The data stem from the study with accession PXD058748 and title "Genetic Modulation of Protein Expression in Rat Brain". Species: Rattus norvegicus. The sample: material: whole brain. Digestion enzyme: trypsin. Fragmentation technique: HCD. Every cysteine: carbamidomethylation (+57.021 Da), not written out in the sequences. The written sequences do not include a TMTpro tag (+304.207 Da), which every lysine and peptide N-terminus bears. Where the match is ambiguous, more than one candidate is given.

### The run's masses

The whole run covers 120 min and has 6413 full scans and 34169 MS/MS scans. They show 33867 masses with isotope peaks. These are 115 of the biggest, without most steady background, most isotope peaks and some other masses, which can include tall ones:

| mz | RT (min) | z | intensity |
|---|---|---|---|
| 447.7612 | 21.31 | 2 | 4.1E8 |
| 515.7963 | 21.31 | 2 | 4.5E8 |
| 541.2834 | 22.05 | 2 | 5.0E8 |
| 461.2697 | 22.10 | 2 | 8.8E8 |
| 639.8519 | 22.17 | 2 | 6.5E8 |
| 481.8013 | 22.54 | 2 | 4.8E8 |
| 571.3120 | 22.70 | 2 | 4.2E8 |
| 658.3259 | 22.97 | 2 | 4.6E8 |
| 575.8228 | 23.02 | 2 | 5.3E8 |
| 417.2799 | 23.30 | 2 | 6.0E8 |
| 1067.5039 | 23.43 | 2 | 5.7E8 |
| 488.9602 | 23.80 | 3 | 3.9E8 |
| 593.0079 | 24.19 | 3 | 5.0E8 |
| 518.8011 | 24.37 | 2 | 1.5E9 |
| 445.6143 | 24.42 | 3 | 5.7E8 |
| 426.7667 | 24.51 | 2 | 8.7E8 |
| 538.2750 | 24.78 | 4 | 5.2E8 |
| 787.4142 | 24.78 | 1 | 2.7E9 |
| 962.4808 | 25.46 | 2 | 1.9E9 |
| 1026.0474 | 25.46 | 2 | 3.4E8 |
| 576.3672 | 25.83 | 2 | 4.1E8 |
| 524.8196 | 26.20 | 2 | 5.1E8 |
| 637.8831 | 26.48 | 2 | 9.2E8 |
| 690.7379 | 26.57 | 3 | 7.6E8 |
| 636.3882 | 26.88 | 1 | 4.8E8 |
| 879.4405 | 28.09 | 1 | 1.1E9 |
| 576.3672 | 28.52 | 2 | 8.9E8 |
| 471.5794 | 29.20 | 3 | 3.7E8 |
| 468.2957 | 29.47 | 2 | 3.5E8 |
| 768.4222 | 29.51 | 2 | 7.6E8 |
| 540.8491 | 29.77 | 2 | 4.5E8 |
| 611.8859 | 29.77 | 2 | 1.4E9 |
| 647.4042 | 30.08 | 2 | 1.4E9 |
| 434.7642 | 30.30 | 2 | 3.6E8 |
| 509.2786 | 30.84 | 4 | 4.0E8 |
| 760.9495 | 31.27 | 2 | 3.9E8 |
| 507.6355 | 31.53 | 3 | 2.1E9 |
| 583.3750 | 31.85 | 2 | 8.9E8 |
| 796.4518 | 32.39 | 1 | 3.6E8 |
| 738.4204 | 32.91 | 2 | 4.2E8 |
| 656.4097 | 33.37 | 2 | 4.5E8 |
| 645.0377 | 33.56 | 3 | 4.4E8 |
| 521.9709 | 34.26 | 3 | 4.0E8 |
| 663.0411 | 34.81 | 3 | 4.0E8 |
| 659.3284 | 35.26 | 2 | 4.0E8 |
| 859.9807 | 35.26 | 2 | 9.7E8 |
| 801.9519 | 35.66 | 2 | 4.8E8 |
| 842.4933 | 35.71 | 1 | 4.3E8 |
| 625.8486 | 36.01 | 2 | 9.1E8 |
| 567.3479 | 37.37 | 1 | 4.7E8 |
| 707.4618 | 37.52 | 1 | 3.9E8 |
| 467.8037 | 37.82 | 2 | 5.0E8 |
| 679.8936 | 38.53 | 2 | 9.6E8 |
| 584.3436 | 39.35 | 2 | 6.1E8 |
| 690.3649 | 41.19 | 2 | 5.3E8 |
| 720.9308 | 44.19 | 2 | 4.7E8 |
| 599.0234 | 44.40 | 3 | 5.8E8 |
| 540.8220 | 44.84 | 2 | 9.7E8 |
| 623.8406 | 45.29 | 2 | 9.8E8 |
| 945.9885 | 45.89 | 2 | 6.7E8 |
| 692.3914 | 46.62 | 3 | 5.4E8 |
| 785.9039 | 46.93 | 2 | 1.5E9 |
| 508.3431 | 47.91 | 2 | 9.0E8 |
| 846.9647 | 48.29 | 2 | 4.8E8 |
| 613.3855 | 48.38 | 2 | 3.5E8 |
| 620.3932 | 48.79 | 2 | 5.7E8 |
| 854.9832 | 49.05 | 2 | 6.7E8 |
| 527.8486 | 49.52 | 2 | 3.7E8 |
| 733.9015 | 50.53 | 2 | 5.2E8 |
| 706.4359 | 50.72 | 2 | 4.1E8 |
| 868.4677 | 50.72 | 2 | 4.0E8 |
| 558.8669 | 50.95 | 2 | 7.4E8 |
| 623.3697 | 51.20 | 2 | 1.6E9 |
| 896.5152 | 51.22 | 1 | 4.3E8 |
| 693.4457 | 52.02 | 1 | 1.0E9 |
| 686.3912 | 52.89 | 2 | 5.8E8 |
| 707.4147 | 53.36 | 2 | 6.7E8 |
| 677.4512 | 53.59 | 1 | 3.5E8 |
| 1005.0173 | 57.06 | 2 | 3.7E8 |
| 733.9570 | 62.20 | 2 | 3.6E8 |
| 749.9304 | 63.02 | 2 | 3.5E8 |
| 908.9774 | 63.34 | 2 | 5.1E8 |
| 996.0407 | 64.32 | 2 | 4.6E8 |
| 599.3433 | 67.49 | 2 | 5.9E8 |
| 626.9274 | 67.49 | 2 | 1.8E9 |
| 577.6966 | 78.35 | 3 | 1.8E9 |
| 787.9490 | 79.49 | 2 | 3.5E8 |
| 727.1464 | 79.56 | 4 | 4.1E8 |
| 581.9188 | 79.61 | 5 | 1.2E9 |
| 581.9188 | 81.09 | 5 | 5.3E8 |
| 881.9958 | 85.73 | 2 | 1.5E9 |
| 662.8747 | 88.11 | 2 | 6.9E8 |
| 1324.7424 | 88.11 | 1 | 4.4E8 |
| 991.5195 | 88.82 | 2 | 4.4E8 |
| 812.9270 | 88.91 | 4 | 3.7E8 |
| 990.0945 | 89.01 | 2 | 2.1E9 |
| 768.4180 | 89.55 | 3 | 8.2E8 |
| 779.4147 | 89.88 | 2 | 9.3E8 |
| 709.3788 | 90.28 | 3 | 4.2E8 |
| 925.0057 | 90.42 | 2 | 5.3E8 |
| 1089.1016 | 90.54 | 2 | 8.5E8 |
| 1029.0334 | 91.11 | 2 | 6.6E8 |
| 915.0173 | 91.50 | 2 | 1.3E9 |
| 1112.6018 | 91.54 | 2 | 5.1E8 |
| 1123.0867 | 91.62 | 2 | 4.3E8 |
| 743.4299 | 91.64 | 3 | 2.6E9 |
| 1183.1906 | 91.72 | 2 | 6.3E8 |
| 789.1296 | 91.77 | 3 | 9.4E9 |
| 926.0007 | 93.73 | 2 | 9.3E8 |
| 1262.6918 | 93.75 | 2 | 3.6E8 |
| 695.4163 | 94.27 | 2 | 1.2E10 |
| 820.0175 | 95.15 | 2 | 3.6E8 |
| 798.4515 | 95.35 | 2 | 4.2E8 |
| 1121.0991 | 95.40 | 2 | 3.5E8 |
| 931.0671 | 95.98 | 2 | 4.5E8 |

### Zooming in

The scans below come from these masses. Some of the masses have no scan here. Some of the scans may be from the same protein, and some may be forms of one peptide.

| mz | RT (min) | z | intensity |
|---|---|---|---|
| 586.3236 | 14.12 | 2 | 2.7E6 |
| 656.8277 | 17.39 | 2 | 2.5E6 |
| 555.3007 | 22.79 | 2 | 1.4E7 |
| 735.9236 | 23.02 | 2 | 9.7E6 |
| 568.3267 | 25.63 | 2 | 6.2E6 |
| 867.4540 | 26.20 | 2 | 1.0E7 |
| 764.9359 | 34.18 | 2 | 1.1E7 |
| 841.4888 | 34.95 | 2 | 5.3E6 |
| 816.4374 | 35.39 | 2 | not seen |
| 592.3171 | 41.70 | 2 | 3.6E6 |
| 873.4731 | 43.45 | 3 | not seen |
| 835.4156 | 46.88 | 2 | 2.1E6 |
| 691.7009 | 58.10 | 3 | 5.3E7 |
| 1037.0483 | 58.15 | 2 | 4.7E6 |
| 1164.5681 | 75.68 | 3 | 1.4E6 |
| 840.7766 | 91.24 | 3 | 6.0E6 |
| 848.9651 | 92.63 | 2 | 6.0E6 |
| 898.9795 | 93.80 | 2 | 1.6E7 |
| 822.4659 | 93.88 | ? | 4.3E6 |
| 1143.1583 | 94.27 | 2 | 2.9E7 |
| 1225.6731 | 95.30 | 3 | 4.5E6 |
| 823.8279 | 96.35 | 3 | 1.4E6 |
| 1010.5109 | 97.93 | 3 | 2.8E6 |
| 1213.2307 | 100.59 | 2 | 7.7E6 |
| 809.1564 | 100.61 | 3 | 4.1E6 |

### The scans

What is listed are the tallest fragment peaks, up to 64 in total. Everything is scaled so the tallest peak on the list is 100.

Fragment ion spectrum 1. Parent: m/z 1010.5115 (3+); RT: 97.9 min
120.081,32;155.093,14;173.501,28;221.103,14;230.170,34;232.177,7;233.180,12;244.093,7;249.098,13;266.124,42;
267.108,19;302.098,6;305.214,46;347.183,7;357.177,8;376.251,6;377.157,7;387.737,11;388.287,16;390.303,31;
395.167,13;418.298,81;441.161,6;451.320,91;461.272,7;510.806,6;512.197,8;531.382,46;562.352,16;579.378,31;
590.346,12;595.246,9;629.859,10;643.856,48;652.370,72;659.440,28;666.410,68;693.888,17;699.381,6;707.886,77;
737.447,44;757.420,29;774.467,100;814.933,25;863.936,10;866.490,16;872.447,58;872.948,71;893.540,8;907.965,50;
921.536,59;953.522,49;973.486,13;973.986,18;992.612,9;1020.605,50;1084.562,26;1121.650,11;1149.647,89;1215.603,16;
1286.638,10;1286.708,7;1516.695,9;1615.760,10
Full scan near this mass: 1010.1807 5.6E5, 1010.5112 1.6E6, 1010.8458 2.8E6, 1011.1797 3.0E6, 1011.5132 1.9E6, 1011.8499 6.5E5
Annotated peaks: 451.320: y1 +K; 579.378: y2 +Q; 666.410: y3 +S; 737.447: y4 +A; 866.490: y5 +E; 953.522: y6 +S; 1084.562: y7 +M; 1215.603: y8 +M; 1286.638: y9 +A; 1516.695: y11 +DD; 1615.760: y12 +V; 418.298: b1 +I; 531.382: b2 +L; 659.440: b3 +Q; 774.467: b4 +D; 921.536: b5 +F; 1020.605: b6 +V; 1149.647: b7 +E; 1286.708: b8 +H; 643.856: b8++; 707.886: b9++ +Q; 757.420: b10++ +V; 814.933: b11++ +D; 872.447: b12++ +D; 907.965: b13++ +A; 973.486: b14++ +M; 562.352: y2-NH3; 863.936: b12-NH3++; 390.303: a1; 893.540: a5; 992.612: a6; 1121.650: a7; 244.093: internal QD; 249.098: internal EH-H2O; 266.124: internal HQ; 267.108: internal EH; 302.098: internal DDA; 357.177: internal LQD; 377.157: internal EHQ-H2O; 395.167: internal EHQ; 120.081: F immonium; 305.214: intact tag; 872.948: b12++ 13C; 973.986: b14++ 13C
Top hit: ILQDFVEHQVDDAMMSEASQK (almost certain, 99%)

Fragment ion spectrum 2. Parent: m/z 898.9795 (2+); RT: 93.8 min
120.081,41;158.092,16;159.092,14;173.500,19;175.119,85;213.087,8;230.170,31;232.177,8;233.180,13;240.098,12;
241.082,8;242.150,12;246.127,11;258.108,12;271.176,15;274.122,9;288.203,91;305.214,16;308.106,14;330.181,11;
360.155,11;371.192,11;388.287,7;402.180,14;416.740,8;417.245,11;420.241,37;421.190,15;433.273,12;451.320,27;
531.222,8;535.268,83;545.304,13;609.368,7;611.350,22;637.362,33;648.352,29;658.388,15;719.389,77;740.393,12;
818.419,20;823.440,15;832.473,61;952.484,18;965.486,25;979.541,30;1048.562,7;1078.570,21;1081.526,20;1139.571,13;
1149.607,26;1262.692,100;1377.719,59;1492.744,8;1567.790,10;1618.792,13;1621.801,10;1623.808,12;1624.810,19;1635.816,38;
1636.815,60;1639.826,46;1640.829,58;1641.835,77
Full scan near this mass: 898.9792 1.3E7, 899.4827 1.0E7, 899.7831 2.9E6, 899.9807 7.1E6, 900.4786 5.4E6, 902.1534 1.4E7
Annotated peaks: 175.119: y1 +R; 288.203: y2 +L; 417.245: y3 +E; 545.304: y4 +Q; 658.388: y5 +L; 818.419: y6 +C; 965.486: y7 +F; 1078.570: y8 +L; 1149.607: y9 +A; 1262.692: y10 +L; 1377.719: y11 +D; 420.241: b1 +D; 535.268: b2 +D; 648.352: b3 +L; 719.389: b4 +A; 832.473: b5 +L; 979.541: b6 +F; 1139.571: b7 +C; 158.092: y1-NH3; 271.176: y2-NH3; 240.098: internal QE-H2O; 242.150: internal LQ; 246.127: internal CL-CO; 258.108: internal QE; 274.122: internal CL; 308.106: internal FC; 371.192: internal LQE; 402.180: internal CLQ; 421.190: internal LFC; 531.222: internal CLQE; 120.081: F immonium; 305.214: intact tag
Top hit: DDLALFCLQELR (almost certain, 99%)

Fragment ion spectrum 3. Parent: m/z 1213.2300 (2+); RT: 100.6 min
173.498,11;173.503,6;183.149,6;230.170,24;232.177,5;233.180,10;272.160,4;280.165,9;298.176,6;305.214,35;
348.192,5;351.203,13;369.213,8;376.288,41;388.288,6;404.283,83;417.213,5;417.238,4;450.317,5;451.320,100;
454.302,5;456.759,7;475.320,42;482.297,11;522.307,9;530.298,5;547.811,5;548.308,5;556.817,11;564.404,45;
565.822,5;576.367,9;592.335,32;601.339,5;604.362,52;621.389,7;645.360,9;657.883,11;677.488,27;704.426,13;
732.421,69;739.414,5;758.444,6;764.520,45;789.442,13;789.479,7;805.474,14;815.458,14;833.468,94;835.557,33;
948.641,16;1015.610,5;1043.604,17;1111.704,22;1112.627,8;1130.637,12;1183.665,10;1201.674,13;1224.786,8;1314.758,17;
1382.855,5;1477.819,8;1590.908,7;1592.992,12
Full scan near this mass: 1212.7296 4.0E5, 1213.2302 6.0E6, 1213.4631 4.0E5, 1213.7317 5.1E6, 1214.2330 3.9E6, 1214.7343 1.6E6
Annotated peaks: 451.320: y1 +K; 564.404: y2 +I; 677.488: y3 +L; 764.520: y4 +S; 835.557: y5 +A; 948.641: y6 +L; 1111.704: y7 +Y; 1224.786: y8 +L; 1382.855: y10 +SA; 1592.992: y12 +PL; 404.283: b1 +V; 475.320: b2 +A; 604.362: b3 +E; 732.421: b4 +Q; 833.468: b5 +T; 1043.604: b7 +PL; 1130.637: b8 +S; 1201.674: b9 +A; 1314.758: b10 +L; 1477.819: b11 +Y; 1590.908: b12 +L; 815.458: b5-H2O; 1112.627: b8-H2O; 1183.665: b9-H2O; 376.288: a1; 576.367: a3; 704.426: a4; 805.474: a5; 1015.610: a7; 272.160: internal LSA; 280.165: internal PLS-H2O; 298.176: internal PLS; 348.192: internal ALY; 369.213: internal PLSA; 482.297: internal PLSAL; 645.360: internal PLSALY; 305.214: intact tag
Top hit: VAEQTPLSALYLASLIK (almost certain, 99%)

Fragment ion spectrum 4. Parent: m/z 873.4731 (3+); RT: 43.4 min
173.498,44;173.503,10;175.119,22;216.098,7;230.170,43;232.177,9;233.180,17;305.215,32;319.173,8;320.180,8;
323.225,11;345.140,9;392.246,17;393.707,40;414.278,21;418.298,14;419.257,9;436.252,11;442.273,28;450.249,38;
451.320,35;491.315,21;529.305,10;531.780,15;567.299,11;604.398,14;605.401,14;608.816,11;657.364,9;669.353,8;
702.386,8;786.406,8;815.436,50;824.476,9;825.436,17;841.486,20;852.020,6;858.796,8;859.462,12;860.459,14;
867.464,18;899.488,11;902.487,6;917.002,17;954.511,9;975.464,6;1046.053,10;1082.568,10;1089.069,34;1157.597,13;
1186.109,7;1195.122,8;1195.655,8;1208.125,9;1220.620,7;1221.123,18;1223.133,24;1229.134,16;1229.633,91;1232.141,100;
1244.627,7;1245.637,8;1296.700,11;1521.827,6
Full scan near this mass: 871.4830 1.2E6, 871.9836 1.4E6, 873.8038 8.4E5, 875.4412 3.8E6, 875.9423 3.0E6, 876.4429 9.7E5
Annotated peaks: 175.119: y1 +R; 319.173: y3 +GS; 815.436: y9; 860.459: y17++; 917.002: y18++ +L; 1089.069: y21++ +SQE; 442.273: b1 +H; 529.305: b2 +S; 657.364: b3 +Q; 786.406: b4 +E; 393.707: b4++; 899.488: b5 +L; 450.249: b5++; 531.780: b6++ +Y; 567.299: b7++ +A; 902.487: b13++; 954.511: y10-NH3; 1082.568: y11-NH3; 1195.655: y12-NH3; 1296.700: y13-NH3; 320.180: b3-H2O++; 608.816: b8-H2O++; 414.278: a1; 867.464: p-H2O+++; 216.098: internal AGS; 345.140: internal SQE; 305.215: intact tag
Top hit: HSQELYATATLQRPGSLAAGSR (highly likely, 90%)

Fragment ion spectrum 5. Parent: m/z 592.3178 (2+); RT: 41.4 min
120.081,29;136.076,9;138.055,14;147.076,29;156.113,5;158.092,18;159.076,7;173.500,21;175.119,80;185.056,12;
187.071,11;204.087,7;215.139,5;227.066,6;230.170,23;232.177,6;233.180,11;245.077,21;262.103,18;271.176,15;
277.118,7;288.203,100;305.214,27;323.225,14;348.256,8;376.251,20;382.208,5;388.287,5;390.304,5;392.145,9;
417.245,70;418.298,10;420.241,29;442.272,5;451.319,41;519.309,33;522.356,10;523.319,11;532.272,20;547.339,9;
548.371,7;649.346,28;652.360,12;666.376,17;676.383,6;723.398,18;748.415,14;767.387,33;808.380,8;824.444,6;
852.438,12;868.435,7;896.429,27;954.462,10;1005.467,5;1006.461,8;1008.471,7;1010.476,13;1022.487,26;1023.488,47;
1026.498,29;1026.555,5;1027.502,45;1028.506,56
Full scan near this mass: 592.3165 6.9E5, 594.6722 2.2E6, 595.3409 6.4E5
Annotated peaks: 175.119: y1 +R; 288.203: y2 +L; 417.245: y3 +E; 532.272: y4 +D; 808.380: y6 +FE; 376.251: b1 +A; 523.319: b2 +F; 652.360: b3 +E; 767.387: b4 +D; 896.429: b5 +E; 158.092: y1-NH3; 271.176: y2-NH3; 348.256: a1; 868.435: a5; 392.145: internal FED; 120.081: F immonium; 305.214: intact tag
Top hit: AFEDELR (almost certain, 99%)

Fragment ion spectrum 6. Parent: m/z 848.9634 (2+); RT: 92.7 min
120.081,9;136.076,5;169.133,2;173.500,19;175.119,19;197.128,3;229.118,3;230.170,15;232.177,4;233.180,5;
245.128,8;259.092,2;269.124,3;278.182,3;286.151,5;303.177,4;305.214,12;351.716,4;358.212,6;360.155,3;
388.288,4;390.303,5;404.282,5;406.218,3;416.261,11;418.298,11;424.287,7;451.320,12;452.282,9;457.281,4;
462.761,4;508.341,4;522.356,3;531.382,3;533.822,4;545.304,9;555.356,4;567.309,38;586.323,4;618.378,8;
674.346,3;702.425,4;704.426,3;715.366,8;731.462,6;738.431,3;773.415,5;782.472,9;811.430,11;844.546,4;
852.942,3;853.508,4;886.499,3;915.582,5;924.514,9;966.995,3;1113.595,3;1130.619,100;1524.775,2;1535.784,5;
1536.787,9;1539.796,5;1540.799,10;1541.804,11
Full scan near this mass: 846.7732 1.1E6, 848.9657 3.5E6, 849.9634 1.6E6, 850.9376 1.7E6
Annotated peaks: 175.119: y1 +R; 303.177: y2 +Q; 416.261: y3 +I; 545.304: y4 +E; 674.346: y5 +E; 773.415: y6 +V; 886.499: y7 +I; 1130.619: y9 +PF; 452.282: b1 +F; 567.309: b2 +D; 811.430: b4 +PF; 924.514: b5 +I; 286.151: y2-NH3; 1113.595: y9-NH3; 424.287: a1; 229.118: internal VE; 245.128: internal PF; 259.092: internal EE; 358.212: internal PFI; 360.155: internal DPF; 457.281: internal PFIV; 586.323: internal PFIVE; 715.366: internal PFIVEE; 120.081: F immonium; 305.214: intact tag
Top hit: FDPFIVEEIQR (almost certain, 99%)

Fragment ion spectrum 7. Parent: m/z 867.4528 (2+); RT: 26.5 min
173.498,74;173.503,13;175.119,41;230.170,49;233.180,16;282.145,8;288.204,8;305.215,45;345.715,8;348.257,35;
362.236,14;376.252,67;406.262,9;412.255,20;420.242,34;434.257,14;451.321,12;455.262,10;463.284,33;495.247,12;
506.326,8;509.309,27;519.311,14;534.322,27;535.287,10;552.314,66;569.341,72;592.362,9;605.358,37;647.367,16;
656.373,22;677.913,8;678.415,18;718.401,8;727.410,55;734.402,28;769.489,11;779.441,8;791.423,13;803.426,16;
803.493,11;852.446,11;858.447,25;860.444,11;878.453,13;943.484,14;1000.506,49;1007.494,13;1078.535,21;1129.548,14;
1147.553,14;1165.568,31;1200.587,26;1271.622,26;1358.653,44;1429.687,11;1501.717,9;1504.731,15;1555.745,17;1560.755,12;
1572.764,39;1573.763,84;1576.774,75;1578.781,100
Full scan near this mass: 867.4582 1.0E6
Annotated peaks: 175.119: y1 +R; 288.204: y2 +L; 569.341: y5 +PPS; 656.373: y6 +S; 727.410: y7 +A; 943.484: y9 +SE; 1000.506: y10 +G; 1129.548: y11 +E; 1200.587: y12 +A; 1271.622: y13 +A; 1358.653: y14 +S; 376.252: b1 +A; 463.284: b2 +S; 534.322: b3 +A; 605.358: b4 +A; 734.402: b5 +E; 791.423: b6 +G; 878.453: b7 +S; 1007.494: b8 +E; 1078.535: b9 +A; 1165.568: b10 +S; 455.262: y4-NH3; 552.314: y5-NH3; 860.444: b7-H2O; 1147.553: b10-H2O; 348.257: a1; 506.326: a3; 858.447: p-H2O++; 282.145: internal SPP; 305.215: intact tag
Top hit: ASAAEGSEASPPSLR (almost certain, 99%)

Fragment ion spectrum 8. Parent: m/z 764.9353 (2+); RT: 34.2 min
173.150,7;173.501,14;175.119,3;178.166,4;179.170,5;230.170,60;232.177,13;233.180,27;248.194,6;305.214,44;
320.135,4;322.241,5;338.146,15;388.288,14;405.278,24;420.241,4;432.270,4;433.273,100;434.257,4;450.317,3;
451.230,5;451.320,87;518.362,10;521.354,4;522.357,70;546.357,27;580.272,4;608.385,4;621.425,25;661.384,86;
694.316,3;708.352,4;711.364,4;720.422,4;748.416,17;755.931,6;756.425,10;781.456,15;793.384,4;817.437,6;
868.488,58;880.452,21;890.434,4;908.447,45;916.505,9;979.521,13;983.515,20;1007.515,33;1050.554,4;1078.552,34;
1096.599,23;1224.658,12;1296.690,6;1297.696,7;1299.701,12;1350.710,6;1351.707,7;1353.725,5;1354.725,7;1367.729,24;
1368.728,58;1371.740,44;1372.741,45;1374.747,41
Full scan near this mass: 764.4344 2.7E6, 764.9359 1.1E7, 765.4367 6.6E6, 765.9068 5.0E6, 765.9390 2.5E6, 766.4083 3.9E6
Annotated peaks: 451.320: y1 +K; 522.357: y2 +A; 621.425: y3 +V; 781.456: y4 +C; 868.488: y5 +S; 983.515: y6 +D; 1096.599: y7 +L; 433.273: b1 +Q; 546.357: b2 +L; 661.384: b3 +D; 748.416: b4 +S; 908.447: b5 +C; 1007.515: b6 +V; 1078.552: b7 +A; 890.434: b5-H2O; 405.278: a1; 518.362: a2; 720.422: a4; 880.452: a5; 979.521: a6; 1050.554: a7; 755.931: p-H2O++; 756.425: p-NH3++; 305.214: intact tag
Top hit: QLDSCVAK (almost certain, 99%)

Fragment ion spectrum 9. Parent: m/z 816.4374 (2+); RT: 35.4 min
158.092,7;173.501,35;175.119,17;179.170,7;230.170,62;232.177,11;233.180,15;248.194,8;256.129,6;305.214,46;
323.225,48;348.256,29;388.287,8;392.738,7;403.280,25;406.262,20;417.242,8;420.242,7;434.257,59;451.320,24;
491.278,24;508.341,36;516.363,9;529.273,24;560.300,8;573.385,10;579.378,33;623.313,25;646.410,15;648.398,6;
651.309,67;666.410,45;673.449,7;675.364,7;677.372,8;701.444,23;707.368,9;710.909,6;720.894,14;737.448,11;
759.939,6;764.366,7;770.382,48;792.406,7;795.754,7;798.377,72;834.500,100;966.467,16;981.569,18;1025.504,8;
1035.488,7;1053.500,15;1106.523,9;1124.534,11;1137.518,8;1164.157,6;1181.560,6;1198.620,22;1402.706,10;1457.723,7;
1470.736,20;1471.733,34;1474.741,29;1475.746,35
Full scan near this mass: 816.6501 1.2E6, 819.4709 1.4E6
Annotated peaks: 451.320: y1 +K; 508.341: y2 +G; 579.378: y3 +A; 666.410: y4 +S; 737.448: y5 +A; 834.500: y6 +P; 981.569: y7 +F; 1198.620: y9 +GC; 434.257: b1 +E; 491.278: b2 +G; 651.309: b3 +C; 798.377: b4 +F; 966.467: b6 +PA; 1053.500: b7 +S; 1124.534: b8 +A; 1181.560: b9 +G; 648.398: y4-H2O; 1035.488: b7-H2O; 1106.523: b8-H2O; 406.262: a1; 623.313: a3; 770.382: a4; 1025.504: a7; 256.129: internal PAS; 305.214: intact tag
Top hit: EGCFPASAGK (almost certain, 99%)

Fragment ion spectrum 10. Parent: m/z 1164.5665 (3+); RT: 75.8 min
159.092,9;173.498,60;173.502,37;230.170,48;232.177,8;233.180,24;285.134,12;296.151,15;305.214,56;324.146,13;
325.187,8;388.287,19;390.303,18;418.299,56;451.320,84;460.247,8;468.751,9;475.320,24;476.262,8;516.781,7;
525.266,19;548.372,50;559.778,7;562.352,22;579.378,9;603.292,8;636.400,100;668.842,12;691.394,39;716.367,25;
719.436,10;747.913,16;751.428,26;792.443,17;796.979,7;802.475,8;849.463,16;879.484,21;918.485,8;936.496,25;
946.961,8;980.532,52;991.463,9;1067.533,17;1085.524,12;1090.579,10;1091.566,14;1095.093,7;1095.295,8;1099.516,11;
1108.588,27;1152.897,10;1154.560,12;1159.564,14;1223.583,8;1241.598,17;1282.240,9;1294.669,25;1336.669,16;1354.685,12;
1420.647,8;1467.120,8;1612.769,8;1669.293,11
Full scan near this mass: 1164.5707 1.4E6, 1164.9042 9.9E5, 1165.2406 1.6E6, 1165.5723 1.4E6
Annotated peaks: 451.320: y1 +K; 579.378: y2 +Q; 636.400: y3 +G; 751.428: y4 +D; 879.484: y5 +Q; 980.532: y6 +T; 1108.588: y7 +Q; 1294.669: y8 +W; 716.367: y9++ +H; 946.961: y13++; 418.299: b1 +L; 475.320: b2 +G; 562.352: b3 +S; 691.394: b4 +E; 792.443: b5 +T; 849.463: b6 +G; 936.496: b7 +S; 1067.533: b8 +M; 1154.560: b9 +S; 1241.598: b10 +S; 1354.685: b11 +I; 1099.516: b19++; 1090.579: y7-H2O; 1091.566: y7-NH3; 918.485: b7-H2O; 1223.583: b10-H2O; 1336.669: b11-H2O; 390.303: a1; 285.134: internal FH; 296.151: internal HW-CO; 324.146: internal HW; 159.092: W immonium; 305.214: intact tag
Top hit: LGSETGSMSSISSAGEQFHWQTQDGQK (almost certain, 99%)

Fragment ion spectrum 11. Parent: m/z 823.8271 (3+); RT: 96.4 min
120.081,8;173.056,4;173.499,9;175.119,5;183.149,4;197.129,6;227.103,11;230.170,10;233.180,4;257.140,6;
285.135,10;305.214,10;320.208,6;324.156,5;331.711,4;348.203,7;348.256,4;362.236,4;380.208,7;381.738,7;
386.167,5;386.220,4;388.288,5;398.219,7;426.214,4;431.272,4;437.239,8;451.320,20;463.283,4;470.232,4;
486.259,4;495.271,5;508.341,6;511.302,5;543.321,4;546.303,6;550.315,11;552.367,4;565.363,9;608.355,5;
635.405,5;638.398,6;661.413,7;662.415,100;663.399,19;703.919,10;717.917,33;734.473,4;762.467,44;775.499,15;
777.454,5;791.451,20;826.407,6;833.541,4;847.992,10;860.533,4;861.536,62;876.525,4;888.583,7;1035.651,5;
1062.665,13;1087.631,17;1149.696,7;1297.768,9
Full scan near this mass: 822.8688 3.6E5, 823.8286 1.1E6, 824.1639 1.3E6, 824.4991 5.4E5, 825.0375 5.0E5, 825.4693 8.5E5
Annotated peaks: 451.320: y1 +K; 508.341: y2 +G; 565.363: y3 +G; 662.415: y4 +P; 331.711: y4++; 775.499: y5 +L; 888.583: y6 +L; 1035.651: y7 +F; 362.236: b1 +G; 463.283: b2 +T; 550.315: b3 +S; 663.399: b4 +I; 762.467: b5 +V; 861.536: b6 +V; 1087.631: b8 +PE; 1297.768: b10 +PL; 717.917: b11++ +H; 791.451: b12++ +F; 847.992: b13++ +L; 635.405: a4; 734.473: a5; 833.541: a6; 197.129: internal VP; 227.103: internal PE; 257.140: internal HF-CO; 285.135: internal HF; 324.156: internal PEP; 348.203: internal PLH; 398.219: internal LHF; 437.239: internal PEPL; 495.271: internal PLHF; 511.302: internal LHFL; 608.355: internal PLHFL; 120.081: F immonium; 305.214: intact tag
Top hit: GTSIVVPEPLHFLLPGGK (almost certain, 99%)

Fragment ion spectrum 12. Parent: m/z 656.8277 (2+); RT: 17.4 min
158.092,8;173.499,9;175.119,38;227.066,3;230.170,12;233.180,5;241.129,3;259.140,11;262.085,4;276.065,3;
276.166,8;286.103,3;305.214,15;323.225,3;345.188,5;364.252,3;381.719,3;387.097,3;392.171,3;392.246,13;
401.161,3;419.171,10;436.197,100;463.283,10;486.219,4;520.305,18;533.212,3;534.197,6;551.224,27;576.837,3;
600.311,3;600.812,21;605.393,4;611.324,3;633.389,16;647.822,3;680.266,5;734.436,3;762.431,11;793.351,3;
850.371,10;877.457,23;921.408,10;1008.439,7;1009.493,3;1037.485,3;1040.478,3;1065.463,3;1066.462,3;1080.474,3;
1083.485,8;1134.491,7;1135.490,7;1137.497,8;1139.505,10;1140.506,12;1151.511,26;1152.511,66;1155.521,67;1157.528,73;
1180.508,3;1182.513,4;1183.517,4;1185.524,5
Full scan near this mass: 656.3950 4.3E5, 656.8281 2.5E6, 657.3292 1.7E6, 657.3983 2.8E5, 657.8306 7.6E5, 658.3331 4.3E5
Annotated peaks: 175.119: y1 +R; 276.166: y2 +T; 436.197: y3 +C; 551.224: y4 +D; 680.266: y5 +E; 793.351: y6 +L; 850.371: y7 +G; 921.408: y8 +A; 392.246: b1 +S; 463.283: b2 +A; 520.305: b3 +G; 633.389: b4 +L; 762.431: b5 +E; 877.457: b6 +D; 1037.485: b7 +C; 158.092: y1-NH3; 259.140: y2-NH3; 419.171: y3-NH3; 533.212: y4-H2O; 534.197: y4-NH3; 364.252: a1; 605.393: a4; 734.436: a5; 1009.493: a7; 647.822: p-H2O++; 262.085: internal CT; 276.065: internal DC; 305.214: intact tag
Top hit: SAGLEDCTR (almost certain, 99%)

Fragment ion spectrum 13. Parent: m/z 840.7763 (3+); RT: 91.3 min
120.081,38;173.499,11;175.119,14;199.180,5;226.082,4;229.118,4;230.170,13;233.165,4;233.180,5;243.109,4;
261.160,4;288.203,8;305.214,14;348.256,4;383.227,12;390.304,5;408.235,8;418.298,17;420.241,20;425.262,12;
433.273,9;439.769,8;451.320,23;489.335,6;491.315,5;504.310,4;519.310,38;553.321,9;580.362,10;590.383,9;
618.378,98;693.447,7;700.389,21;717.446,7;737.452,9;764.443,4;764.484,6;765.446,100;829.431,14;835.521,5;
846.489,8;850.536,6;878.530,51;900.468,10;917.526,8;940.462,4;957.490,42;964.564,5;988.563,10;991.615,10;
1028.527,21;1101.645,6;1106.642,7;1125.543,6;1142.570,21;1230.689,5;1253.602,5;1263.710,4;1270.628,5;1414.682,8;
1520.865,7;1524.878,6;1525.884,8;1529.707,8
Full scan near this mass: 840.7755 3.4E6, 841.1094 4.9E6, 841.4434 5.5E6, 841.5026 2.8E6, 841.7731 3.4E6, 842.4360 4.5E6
Annotated peaks: 175.119: y1 +R; 288.203: y2 +I; 425.262: y3 +H; 553.321: y4 +Q; 700.389: y5 +F; 829.431: y6 +E; 900.468: y7 +A; 957.490: y8 +G; 1028.527: y9 +A; 1142.570: y10 +N; 1270.628: y11 +Q; 1414.682: y13 +GS; 1529.707: y14 +D; 420.241: b1 +D; 519.310: b2 +V; 618.378: b3 +V; 765.446: b4 +F; 878.530: b5 +L; 991.615: b6 +I; 1106.642: b7 +D; 408.235: y3-NH3; 940.462: y8-NH3; 1125.543: y10-NH3; 1253.602: y11-NH3; 491.315: a2; 590.383: a3; 737.452: a4; 850.536: a5; 229.118: internal ID; 233.165: internal FL-CO; 243.109: internal QN; 261.160: internal FL; 120.081: F immonium; 305.214: intact tag
Top hit: DVVFLIDGSQNAGAEFQHIR (almost certain, 99%)
Probably co-isolated: LAEVEAALEK, charge 2, m/z 841.00; its peaks: 451.320: y1; 489.335: b2; 580.362: y2; 693.447: y3; 717.446: b4; 764.484: y4; 835.521: y5; 846.489: b5; 917.526: b6; 964.564: y6; 988.563: b7; 1101.645: b8; 1230.689: b9; 1263.710: y9

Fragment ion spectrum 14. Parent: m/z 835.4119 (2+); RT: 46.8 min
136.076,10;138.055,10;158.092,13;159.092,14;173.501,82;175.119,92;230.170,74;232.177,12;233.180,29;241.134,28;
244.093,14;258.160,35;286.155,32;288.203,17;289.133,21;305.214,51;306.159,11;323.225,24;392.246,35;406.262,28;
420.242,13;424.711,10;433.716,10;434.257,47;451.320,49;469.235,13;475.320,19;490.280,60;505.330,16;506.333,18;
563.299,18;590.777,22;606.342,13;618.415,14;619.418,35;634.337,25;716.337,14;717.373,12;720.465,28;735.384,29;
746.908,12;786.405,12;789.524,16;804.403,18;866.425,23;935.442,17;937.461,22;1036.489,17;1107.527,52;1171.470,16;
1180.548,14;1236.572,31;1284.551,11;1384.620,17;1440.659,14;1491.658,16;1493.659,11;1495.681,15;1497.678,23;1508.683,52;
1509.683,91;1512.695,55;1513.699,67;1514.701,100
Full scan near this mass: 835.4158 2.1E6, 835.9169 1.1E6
Annotated peaks: 175.119: y1 +R; 306.159: y2 +M; 490.280: y4 +AL; 804.403: y7 +ANE; 935.442: y8 +M; 1036.489: y9 +T; 1107.527: y10 +A; 1236.572: y11 +E; 434.257: b1 +E; 563.299: b2 +E; 634.337: b3 +A; 735.384: b4 +T; 866.425: b5 +M; 937.461: b6 +A; 1180.548: b8 +NE; 158.092: y1-NH3; 289.133: y2-NH3; 716.337: y6-NH3; 717.373: b4-H2O; 406.262: a1; 606.342: a3; 305.214: intact tag
Top hit: EEATMANEALMR (almost certain, 99%)

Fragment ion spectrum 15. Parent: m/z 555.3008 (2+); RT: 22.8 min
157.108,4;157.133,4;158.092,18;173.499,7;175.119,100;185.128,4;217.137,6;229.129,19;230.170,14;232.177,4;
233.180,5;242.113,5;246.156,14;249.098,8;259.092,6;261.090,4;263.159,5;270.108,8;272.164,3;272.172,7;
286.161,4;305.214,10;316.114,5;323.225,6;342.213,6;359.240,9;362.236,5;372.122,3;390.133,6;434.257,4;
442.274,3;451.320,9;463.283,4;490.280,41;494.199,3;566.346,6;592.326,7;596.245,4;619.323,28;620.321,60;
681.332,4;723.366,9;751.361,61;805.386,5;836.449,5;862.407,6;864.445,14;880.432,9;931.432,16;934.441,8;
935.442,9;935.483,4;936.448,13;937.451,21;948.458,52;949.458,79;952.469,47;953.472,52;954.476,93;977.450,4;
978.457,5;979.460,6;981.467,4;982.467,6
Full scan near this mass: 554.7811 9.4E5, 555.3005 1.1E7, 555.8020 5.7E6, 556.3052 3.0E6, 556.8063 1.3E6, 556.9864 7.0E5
Annotated peaks: 175.119: y1 +R; 246.156: y2 +A; 359.240: y3 +I; 490.280: y4 +M; 619.323: y5 +E; 362.236: b1 +G; 620.321: b3 +EE; 751.361: b4 +M; 864.445: b5 +I; 935.483: b6 +A; 157.108: y1-H2O; 158.092: y1-NH3; 229.129: y2-NH3; 342.213: y3-NH3; 463.283: a2; 592.326: a3; 723.366: a4; 836.449: a5; 372.122: internal EEM-H2O; 390.133: internal EEM; 305.214: intact tag
Top hit: GEEMIAR (almost certain, 99%)

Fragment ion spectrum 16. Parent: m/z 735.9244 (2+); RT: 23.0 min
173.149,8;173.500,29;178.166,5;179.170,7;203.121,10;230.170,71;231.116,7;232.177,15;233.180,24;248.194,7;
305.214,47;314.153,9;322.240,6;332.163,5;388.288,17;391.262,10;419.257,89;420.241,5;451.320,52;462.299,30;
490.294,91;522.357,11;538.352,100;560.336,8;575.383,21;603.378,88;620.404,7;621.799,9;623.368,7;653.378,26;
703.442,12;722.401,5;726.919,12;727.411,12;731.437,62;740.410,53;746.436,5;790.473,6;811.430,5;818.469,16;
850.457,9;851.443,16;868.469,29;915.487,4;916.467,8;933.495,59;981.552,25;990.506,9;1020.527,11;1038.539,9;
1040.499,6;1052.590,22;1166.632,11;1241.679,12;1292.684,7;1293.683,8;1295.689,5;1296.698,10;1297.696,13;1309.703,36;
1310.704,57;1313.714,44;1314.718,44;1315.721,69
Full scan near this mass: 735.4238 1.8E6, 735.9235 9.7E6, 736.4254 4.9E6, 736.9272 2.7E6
Annotated peaks: 451.320: y1 +K; 538.352: y2 +S; 653.378: y3 +D; 740.410: y4 +S; 868.469: y5 +Q; 981.552: y6 +L; 1052.590: y7 +A; 419.257: b1 +N; 490.294: b2 +A; 603.378: b3 +L; 731.437: b4 +Q; 818.469: b5 +S; 933.495: b6 +D; 1020.527: b7 +S; 722.401: y4-H2O; 850.457: y5-H2O; 851.443: y5-NH3; 915.487: b6-H2O; 916.467: b6-NH3; 391.262: a1; 462.299: a2; 575.383: a3; 703.442: a4; 790.473: a5; 726.919: p-H2O++; 727.411: p-NH3++; 305.214: intact tag
Top hit: NALQSDSK (almost certain, 99%)

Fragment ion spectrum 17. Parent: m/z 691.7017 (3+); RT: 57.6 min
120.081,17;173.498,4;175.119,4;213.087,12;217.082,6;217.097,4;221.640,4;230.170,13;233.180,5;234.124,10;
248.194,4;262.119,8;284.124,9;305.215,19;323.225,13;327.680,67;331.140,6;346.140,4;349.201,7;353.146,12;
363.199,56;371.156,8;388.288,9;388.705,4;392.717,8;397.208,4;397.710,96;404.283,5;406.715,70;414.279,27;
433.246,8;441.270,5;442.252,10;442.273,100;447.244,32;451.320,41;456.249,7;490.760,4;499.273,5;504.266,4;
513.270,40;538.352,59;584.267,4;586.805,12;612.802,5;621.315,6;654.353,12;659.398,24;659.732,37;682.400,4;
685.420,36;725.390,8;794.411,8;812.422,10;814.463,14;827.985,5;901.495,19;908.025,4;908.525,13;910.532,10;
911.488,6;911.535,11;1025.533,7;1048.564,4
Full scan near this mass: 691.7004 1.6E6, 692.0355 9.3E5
Annotated peaks: 451.320: y1 +K; 538.352: y2 +S; 685.420: y3 +F; 814.463: y4 +E; 901.495: y5 +S; 1048.564: y6 +F; 442.273: b1 +H; 221.640: b1++; 654.353: b3 +PD; 327.680: b3++; 725.390: b4 +A; 363.199: b4++; 812.422: b5 +S; 406.715: b5++; 911.488: b6 +V; 456.249: b6++; 1025.533: b7 +N; 513.270: b7++; 586.805: b8++ +F; 794.411: b5-H2O; 397.710: b5-H2O++; 447.244: b6-H2O++; 504.266: b7-H2O++; 621.315: b9-H2O++; 414.279: a1; 213.087: internal PD; 217.082: internal SE; 234.124: internal NF-CO; 262.119: internal NF; 284.124: internal PDA; 371.156: internal PDAS; 584.267: internal PDASVN; 120.081: F immonium; 305.215: intact tag
Top hit: HPDASVNFSEFSK (almost certain, 99%)

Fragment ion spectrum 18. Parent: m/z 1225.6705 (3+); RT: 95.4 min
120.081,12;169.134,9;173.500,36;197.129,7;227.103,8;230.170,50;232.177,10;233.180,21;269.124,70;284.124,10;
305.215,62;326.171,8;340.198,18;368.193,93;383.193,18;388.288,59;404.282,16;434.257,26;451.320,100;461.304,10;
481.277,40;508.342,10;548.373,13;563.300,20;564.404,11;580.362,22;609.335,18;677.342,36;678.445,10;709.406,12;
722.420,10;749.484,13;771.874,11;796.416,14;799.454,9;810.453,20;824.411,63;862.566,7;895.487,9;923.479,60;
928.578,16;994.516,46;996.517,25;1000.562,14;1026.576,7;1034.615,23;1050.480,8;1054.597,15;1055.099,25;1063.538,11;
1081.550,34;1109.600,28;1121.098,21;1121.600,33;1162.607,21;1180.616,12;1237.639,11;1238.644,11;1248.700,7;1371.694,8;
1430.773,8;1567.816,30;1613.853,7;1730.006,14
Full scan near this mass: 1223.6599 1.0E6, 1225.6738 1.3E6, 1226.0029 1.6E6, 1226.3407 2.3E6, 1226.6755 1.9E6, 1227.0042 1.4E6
Annotated peaks: 451.320: y1 +K; 580.362: y2 +E; 709.406: y3 +E; 810.453: y4 +T; 996.517: y6 +GE; 1109.600: y7 +L; 1371.694: y9 +FD; 1567.816: y11 +PV; 1000.562: y12++ +K; 434.257: b1 +E; 563.300: b2 +E; 677.342: b3 +N; 824.411: b4 +F; 923.479: b5 +V; 994.516: b6 +A; 1081.550: b7 +S; 1180.616: b8 +V; 1237.639: b9 +G; 1054.597: b14++; 1063.538: b7-H2O; 1162.607: b8-H2O; 796.416: a4; 895.487: a5; 169.134: internal PV-CO; 197.129: internal PV; 227.103: internal PE; 284.124: internal GPE; 326.171: internal PEV; 383.193: internal VGPE; 120.081: F immonium; 305.215: intact tag; 1055.099: b14++ 13C; 1238.644: b9 13C
Top hit: EENFVASVGPEVIKPVFDLGETEEK (almost certain, 99%)

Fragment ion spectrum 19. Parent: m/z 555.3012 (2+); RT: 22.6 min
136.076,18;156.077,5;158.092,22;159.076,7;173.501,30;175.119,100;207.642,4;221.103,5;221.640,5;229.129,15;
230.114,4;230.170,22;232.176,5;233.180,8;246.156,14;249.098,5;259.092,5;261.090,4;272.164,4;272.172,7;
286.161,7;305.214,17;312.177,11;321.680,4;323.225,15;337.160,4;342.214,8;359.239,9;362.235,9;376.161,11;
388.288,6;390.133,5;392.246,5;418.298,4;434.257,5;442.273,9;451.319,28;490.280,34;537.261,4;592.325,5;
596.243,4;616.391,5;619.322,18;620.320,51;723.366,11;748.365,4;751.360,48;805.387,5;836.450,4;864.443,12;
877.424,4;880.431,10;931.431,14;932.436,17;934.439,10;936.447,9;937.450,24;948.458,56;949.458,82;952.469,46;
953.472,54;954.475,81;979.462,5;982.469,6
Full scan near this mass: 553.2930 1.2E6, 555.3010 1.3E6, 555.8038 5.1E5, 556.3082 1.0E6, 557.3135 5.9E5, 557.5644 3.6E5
The same precursor as scan 15 and at about the same time. The peaks in common include scan 15's b3, b4, b5, y1, y2, y3, y4 and y5.
Annotated peaks: 175.119: y1 +R; 246.156: y2 +A; 359.239: y3 +I; 490.280: y4 +M; 619.322: y5 +E; 748.365: y6 +E; 362.235: b1 +G; 620.320: b3 +EE; 751.360: b4 +M; 864.443: b5 +I; 158.092: y1-NH3; 229.129: y2-NH3; 342.214: y3-NH3; 592.325: a3; 723.366: a4; 836.450: a5; 390.133: internal EEM; 305.214: intact tag
Top hit: GEEMIAR (almost certain, 99%)

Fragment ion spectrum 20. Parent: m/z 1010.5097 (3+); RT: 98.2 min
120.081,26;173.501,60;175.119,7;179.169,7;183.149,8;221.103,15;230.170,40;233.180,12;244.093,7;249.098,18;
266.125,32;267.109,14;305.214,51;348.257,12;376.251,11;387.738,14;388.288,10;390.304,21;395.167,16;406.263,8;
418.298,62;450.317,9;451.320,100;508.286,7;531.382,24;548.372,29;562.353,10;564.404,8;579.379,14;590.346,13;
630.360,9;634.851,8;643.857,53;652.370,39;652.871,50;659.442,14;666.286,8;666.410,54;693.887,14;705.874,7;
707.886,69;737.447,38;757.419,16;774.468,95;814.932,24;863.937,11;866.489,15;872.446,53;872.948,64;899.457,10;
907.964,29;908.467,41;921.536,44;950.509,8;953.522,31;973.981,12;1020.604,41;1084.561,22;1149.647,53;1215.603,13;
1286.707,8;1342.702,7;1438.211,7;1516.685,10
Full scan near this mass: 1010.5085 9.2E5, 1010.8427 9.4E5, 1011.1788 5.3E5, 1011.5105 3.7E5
Same precursor as scan 1 and at about the same time. Shared peaks include scan 1's y2, y3, y4, y5, y6, y7, y8 and y11.
Annotated peaks: 451.320: y1 +K; 579.379: y2 +Q; 666.410: y3 +S; 737.447: y4 +A; 866.489: y5 +E; 953.522: y6 +S; 1084.561: y7 +M; 1215.603: y8 +M; 1516.685: y11 +DDA; 418.298: b1 +I; 531.382: b2 +L; 659.442: b3 +Q; 774.468: b4 +D; 921.536: b5 +F; 1020.604: b6 +V; 1149.647: b7 +E; 1286.707: b8 +H; 643.857: b8++; 707.886: b9++ +Q; 757.419: b10++ +V; 814.932: b11++ +D; 872.446: b12++ +D; 907.964: b13++ +A; 562.353: y2-NH3; 634.851: b8-H2O++; 863.937: b12-NH3++; 899.457: b13-NH3++; 390.304: a1; 244.093: internal QD; 249.098: internal EH-H2O; 266.125: internal HQ; 267.109: internal EH; 395.167: internal EHQ; 120.081: F immonium; 305.214: intact tag; 872.948: b12++ 13C; 908.467: b13++ 13C
Top hit: ILQDFVEHQVDDAMMSEASQK (almost certain, 99%)

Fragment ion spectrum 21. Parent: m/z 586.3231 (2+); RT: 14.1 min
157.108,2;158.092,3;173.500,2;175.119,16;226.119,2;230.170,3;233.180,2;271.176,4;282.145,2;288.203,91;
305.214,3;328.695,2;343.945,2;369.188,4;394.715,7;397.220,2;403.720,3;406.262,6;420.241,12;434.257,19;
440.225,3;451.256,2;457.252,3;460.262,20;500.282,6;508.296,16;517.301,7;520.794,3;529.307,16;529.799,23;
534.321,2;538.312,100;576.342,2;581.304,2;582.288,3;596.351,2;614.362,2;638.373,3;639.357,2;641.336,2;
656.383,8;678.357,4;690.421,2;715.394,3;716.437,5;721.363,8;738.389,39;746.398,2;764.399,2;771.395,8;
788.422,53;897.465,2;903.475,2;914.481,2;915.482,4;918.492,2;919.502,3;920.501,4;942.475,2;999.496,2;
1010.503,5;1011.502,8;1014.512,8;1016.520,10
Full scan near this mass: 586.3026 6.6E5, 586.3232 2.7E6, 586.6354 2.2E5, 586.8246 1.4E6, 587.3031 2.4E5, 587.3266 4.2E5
Annotated peaks: 175.119: y1 +R; 457.252: y4 +PQG; 641.336: y6 +PS; 738.389: y7 +P; 434.257: b1 +E; 715.394: b4 +PPS; 157.108: y1-H2O; 158.092: y1-NH3; 440.225: y4-NH3; 721.363: y7-NH3; 406.262: a1; 305.214: intact tag
Top hit: EPPSPQGR (about even, 60%)

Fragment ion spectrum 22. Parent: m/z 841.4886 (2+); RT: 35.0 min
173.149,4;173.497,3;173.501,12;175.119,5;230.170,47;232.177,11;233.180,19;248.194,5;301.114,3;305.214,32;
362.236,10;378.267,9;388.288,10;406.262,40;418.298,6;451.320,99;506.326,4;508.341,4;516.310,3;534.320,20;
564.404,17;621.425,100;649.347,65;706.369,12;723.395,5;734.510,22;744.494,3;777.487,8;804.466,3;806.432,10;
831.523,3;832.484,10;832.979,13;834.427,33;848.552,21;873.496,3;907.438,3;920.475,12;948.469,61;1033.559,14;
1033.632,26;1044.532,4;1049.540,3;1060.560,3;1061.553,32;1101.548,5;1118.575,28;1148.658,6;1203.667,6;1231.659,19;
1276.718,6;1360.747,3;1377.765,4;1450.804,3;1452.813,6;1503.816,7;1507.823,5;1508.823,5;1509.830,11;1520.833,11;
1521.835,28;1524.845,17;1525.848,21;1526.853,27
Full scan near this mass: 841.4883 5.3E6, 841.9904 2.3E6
Annotated peaks: 451.320: y1 +K; 564.404: y2 +I; 621.425: y3 +G; 734.510: y4 +I; 848.552: y5 +N; 1033.632: y7 +GQ; 1148.658: y8 +D; 1276.718: y9 +Q; 406.262: b1 +T; 534.320: b2 +Q; 649.347: b3 +D; 706.369: b4 +G; 834.427: b5 +Q; 948.469: b6 +N; 1061.553: b7 +I; 1118.575: b8 +G; 1231.659: b9 +I; 831.523: y5-NH3; 516.310: b2-H2O; 1044.532: b7-NH3; 1101.548: b8-NH3; 378.267: a1; 506.326: a2; 806.432: a5; 920.475: a6; 1033.559: a7; 1203.667: a9; 832.484: p-H2O++; 832.979: p-NH3++; 301.114: internal QDG; 305.214: intact tag
Top hit: TQDGQNIGIK (almost certain, 99%)

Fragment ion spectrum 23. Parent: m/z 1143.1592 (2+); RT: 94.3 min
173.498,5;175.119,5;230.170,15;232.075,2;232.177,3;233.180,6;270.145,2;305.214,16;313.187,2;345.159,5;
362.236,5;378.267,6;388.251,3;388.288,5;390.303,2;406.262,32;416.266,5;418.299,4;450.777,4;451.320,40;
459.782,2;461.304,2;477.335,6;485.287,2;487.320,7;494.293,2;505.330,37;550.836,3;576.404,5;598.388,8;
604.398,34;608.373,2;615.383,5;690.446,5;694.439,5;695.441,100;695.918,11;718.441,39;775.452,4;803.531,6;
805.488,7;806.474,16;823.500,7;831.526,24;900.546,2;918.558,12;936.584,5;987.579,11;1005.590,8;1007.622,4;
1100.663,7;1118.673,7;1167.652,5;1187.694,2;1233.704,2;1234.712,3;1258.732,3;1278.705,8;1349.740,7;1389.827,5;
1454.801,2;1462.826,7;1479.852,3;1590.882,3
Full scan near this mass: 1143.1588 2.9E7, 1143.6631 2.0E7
Annotated peaks: 451.320: y1 +K; 598.388: y2 +F; 695.441: y3 +P; 823.500: y4 +Q; 936.584: y5 +L; 1007.622: y6 +A; 1167.652: y7 +C; 1454.801: y10 +SSL; 406.262: b1 +T; 505.330: b2 +V; 604.398: b3 +V; 718.441: b4 +N; 831.526: b5 +I; 918.558: b6 +S; 1005.590: b7 +S; 1118.673: b8 +L; 1278.705: b9 +C; 1349.740: b10 +A; 1462.826: b11 +L; 1590.882: b12 +Q; 805.488: y4-H2O; 806.474: y4-NH3; 487.320: b2-H2O; 900.546: b6-H2O; 987.579: b7-H2O; 1100.663: b8-H2O; 378.267: a1; 477.335: a2; 576.404: a3; 690.446: a4; 803.531: a5; 232.075: internal CA; 313.187: internal VVN; 345.159: internal LCA; 305.214: intact tag
Top hit: TVVNISSLCALQPFK (almost certain, 99%)

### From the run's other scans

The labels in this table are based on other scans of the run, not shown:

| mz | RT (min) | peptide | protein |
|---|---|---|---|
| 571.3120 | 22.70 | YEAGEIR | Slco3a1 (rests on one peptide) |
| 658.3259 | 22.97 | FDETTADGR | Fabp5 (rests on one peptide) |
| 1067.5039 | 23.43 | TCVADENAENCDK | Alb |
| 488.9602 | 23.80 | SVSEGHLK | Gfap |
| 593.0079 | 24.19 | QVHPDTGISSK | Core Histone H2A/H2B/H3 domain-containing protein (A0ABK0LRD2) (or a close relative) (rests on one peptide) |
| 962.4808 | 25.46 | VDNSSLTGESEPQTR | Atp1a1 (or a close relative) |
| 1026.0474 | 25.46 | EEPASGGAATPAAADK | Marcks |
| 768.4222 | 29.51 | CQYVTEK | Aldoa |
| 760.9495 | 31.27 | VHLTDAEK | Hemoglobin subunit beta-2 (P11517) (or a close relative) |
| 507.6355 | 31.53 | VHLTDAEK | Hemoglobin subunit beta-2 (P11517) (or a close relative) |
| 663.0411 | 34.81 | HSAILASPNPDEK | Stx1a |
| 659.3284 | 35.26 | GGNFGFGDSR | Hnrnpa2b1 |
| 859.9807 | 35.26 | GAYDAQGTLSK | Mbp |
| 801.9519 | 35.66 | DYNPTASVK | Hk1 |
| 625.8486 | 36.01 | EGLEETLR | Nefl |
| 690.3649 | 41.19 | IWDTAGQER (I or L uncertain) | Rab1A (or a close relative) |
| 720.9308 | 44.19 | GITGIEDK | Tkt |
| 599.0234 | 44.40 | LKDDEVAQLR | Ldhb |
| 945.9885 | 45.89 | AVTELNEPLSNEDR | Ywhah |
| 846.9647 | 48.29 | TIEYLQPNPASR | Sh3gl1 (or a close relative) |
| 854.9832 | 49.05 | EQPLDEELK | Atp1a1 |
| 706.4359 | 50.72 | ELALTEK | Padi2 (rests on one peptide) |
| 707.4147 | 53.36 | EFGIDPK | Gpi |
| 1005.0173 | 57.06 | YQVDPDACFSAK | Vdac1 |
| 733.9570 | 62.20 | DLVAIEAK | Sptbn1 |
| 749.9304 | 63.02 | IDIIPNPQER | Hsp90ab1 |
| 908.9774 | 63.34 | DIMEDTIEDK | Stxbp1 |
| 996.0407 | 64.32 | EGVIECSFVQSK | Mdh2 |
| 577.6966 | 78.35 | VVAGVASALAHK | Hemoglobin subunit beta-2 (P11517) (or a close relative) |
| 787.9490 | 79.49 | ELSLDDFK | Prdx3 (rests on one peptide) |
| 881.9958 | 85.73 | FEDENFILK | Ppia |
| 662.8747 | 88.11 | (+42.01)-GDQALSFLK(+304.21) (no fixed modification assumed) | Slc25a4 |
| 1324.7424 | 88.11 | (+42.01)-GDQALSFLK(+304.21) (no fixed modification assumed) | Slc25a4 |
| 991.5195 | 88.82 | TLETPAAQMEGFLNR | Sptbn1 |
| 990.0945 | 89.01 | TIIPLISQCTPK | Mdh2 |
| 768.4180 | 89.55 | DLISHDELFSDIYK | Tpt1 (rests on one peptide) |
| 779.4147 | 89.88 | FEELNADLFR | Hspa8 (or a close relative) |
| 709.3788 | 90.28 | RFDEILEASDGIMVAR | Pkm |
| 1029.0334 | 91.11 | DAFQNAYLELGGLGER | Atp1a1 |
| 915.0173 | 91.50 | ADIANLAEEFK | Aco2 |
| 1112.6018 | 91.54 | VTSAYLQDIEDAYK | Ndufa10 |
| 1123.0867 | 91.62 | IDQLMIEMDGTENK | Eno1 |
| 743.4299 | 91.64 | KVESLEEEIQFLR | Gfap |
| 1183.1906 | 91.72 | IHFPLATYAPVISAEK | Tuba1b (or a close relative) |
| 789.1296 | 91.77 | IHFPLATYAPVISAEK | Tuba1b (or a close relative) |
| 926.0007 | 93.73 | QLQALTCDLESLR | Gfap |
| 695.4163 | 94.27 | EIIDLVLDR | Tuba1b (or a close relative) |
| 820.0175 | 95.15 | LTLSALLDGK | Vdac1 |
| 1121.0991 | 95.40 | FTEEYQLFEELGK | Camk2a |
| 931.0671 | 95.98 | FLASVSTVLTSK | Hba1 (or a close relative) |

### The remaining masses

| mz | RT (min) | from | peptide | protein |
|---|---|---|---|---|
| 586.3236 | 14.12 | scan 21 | EPPSPQGR (uncertain) | Madd, if the peptide is right |
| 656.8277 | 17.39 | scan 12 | SAGLEDCTR | Sorbs1 |
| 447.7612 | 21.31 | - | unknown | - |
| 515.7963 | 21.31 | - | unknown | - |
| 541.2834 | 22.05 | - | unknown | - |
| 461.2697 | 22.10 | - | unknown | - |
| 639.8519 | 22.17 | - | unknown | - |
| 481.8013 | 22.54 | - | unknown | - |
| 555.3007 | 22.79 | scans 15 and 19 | GEEMIAR | Dst |
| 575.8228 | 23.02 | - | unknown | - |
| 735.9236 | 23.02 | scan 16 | NALQSDSK | Dst |
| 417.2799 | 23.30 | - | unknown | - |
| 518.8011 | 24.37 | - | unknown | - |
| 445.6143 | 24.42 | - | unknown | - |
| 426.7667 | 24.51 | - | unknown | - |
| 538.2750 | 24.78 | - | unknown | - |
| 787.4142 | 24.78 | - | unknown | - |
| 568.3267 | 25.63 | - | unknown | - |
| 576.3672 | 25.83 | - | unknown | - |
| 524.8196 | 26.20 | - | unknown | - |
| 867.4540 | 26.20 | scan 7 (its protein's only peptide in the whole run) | ASAAEGSEASPPSLR | Kbtbd11 (rests on one peptide) |
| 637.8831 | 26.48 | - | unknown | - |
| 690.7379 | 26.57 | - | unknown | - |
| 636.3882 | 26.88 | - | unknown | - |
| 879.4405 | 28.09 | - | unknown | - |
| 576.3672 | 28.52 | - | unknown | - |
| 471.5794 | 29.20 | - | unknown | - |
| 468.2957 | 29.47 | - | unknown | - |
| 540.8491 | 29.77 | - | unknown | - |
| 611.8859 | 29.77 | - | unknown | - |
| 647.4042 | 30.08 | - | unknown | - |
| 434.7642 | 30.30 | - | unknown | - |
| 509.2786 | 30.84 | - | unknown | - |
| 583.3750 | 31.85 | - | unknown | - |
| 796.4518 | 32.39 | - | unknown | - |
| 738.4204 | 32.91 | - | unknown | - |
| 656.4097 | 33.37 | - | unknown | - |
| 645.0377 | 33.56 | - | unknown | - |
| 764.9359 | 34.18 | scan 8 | QLDSCVAK | Fam136a |
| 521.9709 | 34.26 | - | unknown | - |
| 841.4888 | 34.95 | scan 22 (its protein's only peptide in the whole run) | TQDGQNIGIK | Neto2 (rests on one peptide) |
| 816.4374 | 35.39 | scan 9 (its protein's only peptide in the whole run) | EGCFPASAGK | Reln (rests on one peptide) |
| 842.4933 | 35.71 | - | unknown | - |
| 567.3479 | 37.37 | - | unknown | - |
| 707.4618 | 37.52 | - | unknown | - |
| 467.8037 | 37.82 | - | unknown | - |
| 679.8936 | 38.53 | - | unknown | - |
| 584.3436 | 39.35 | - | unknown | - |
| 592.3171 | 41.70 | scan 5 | AFEDELR | Spectrin beta chain (A6HCB4) |
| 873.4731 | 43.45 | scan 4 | HSQELYATATLQRPGSLAAGSR | Ctnnd2 |
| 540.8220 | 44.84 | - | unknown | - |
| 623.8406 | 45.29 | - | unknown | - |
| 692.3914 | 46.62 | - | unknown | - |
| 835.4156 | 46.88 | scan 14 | EEATMANEALMR | Nf2 |
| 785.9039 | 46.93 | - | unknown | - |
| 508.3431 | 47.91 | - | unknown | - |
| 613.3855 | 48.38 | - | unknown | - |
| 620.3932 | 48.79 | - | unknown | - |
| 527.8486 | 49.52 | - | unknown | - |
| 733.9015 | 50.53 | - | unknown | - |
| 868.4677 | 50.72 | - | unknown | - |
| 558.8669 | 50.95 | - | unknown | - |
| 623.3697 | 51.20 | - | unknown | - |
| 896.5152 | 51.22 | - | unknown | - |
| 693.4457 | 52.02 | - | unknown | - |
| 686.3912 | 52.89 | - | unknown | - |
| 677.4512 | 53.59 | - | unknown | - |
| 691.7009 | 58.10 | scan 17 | HPDASVNFSEFSK | Hmgb1 |
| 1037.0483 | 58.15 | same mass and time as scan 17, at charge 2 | HPDASVNFSEFSK | Hmgb1 |
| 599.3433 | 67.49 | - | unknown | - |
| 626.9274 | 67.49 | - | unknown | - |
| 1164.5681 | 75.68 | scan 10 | LGSETGSMSSISSAGEQFHWQTQDGQK | Ctnnd2 |
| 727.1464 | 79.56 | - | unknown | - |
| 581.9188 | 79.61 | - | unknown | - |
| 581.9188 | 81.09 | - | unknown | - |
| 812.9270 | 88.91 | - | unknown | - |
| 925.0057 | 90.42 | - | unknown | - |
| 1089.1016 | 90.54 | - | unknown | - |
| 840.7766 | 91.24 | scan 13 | DVVFLIDGSQNAGAEFQHIR | Col6a3 |
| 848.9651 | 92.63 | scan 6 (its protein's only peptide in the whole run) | FDPFIVEEIQR | Snx14 (rests on one peptide) |
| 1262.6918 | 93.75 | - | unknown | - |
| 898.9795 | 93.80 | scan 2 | DDLALFCLQELR | Emc2 |
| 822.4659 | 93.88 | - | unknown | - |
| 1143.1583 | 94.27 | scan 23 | TVVNISSLCALQPFK | Spr |
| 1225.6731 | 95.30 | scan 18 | EENFVASVGPEVIKPVFDLGETEEK | Madd |
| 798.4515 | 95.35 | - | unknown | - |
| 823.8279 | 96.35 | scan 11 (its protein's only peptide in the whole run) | GTSIVVPEPLHFLLPGGK | Ufsp2 (rests on one peptide) |
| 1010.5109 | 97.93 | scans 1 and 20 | ILQDFVEHQVDDAMMSEASQK | Asns |
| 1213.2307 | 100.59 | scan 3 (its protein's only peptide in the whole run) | VAEQTPLSALYLASLIK | Aldh1b1 (rests on one peptide) |
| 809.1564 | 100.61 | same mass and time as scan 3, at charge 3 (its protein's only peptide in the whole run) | VAEQTPLSALYLASLIK | Aldh1b1 (rests on one peptide) |

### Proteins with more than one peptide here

- Scans 4 and 10: 2 peptides of Catenin delta 2 (Ctnnd2, F1M787). These scans cover residues 85-111 and 372-393 of its 1247 residues.
- Scans 15, 16 and 19: 2 peptides of Dystonin (Dst, A0A8I5ZQD4). These scans cover residues 587-594 and 6202-6208 of its 7701 residues.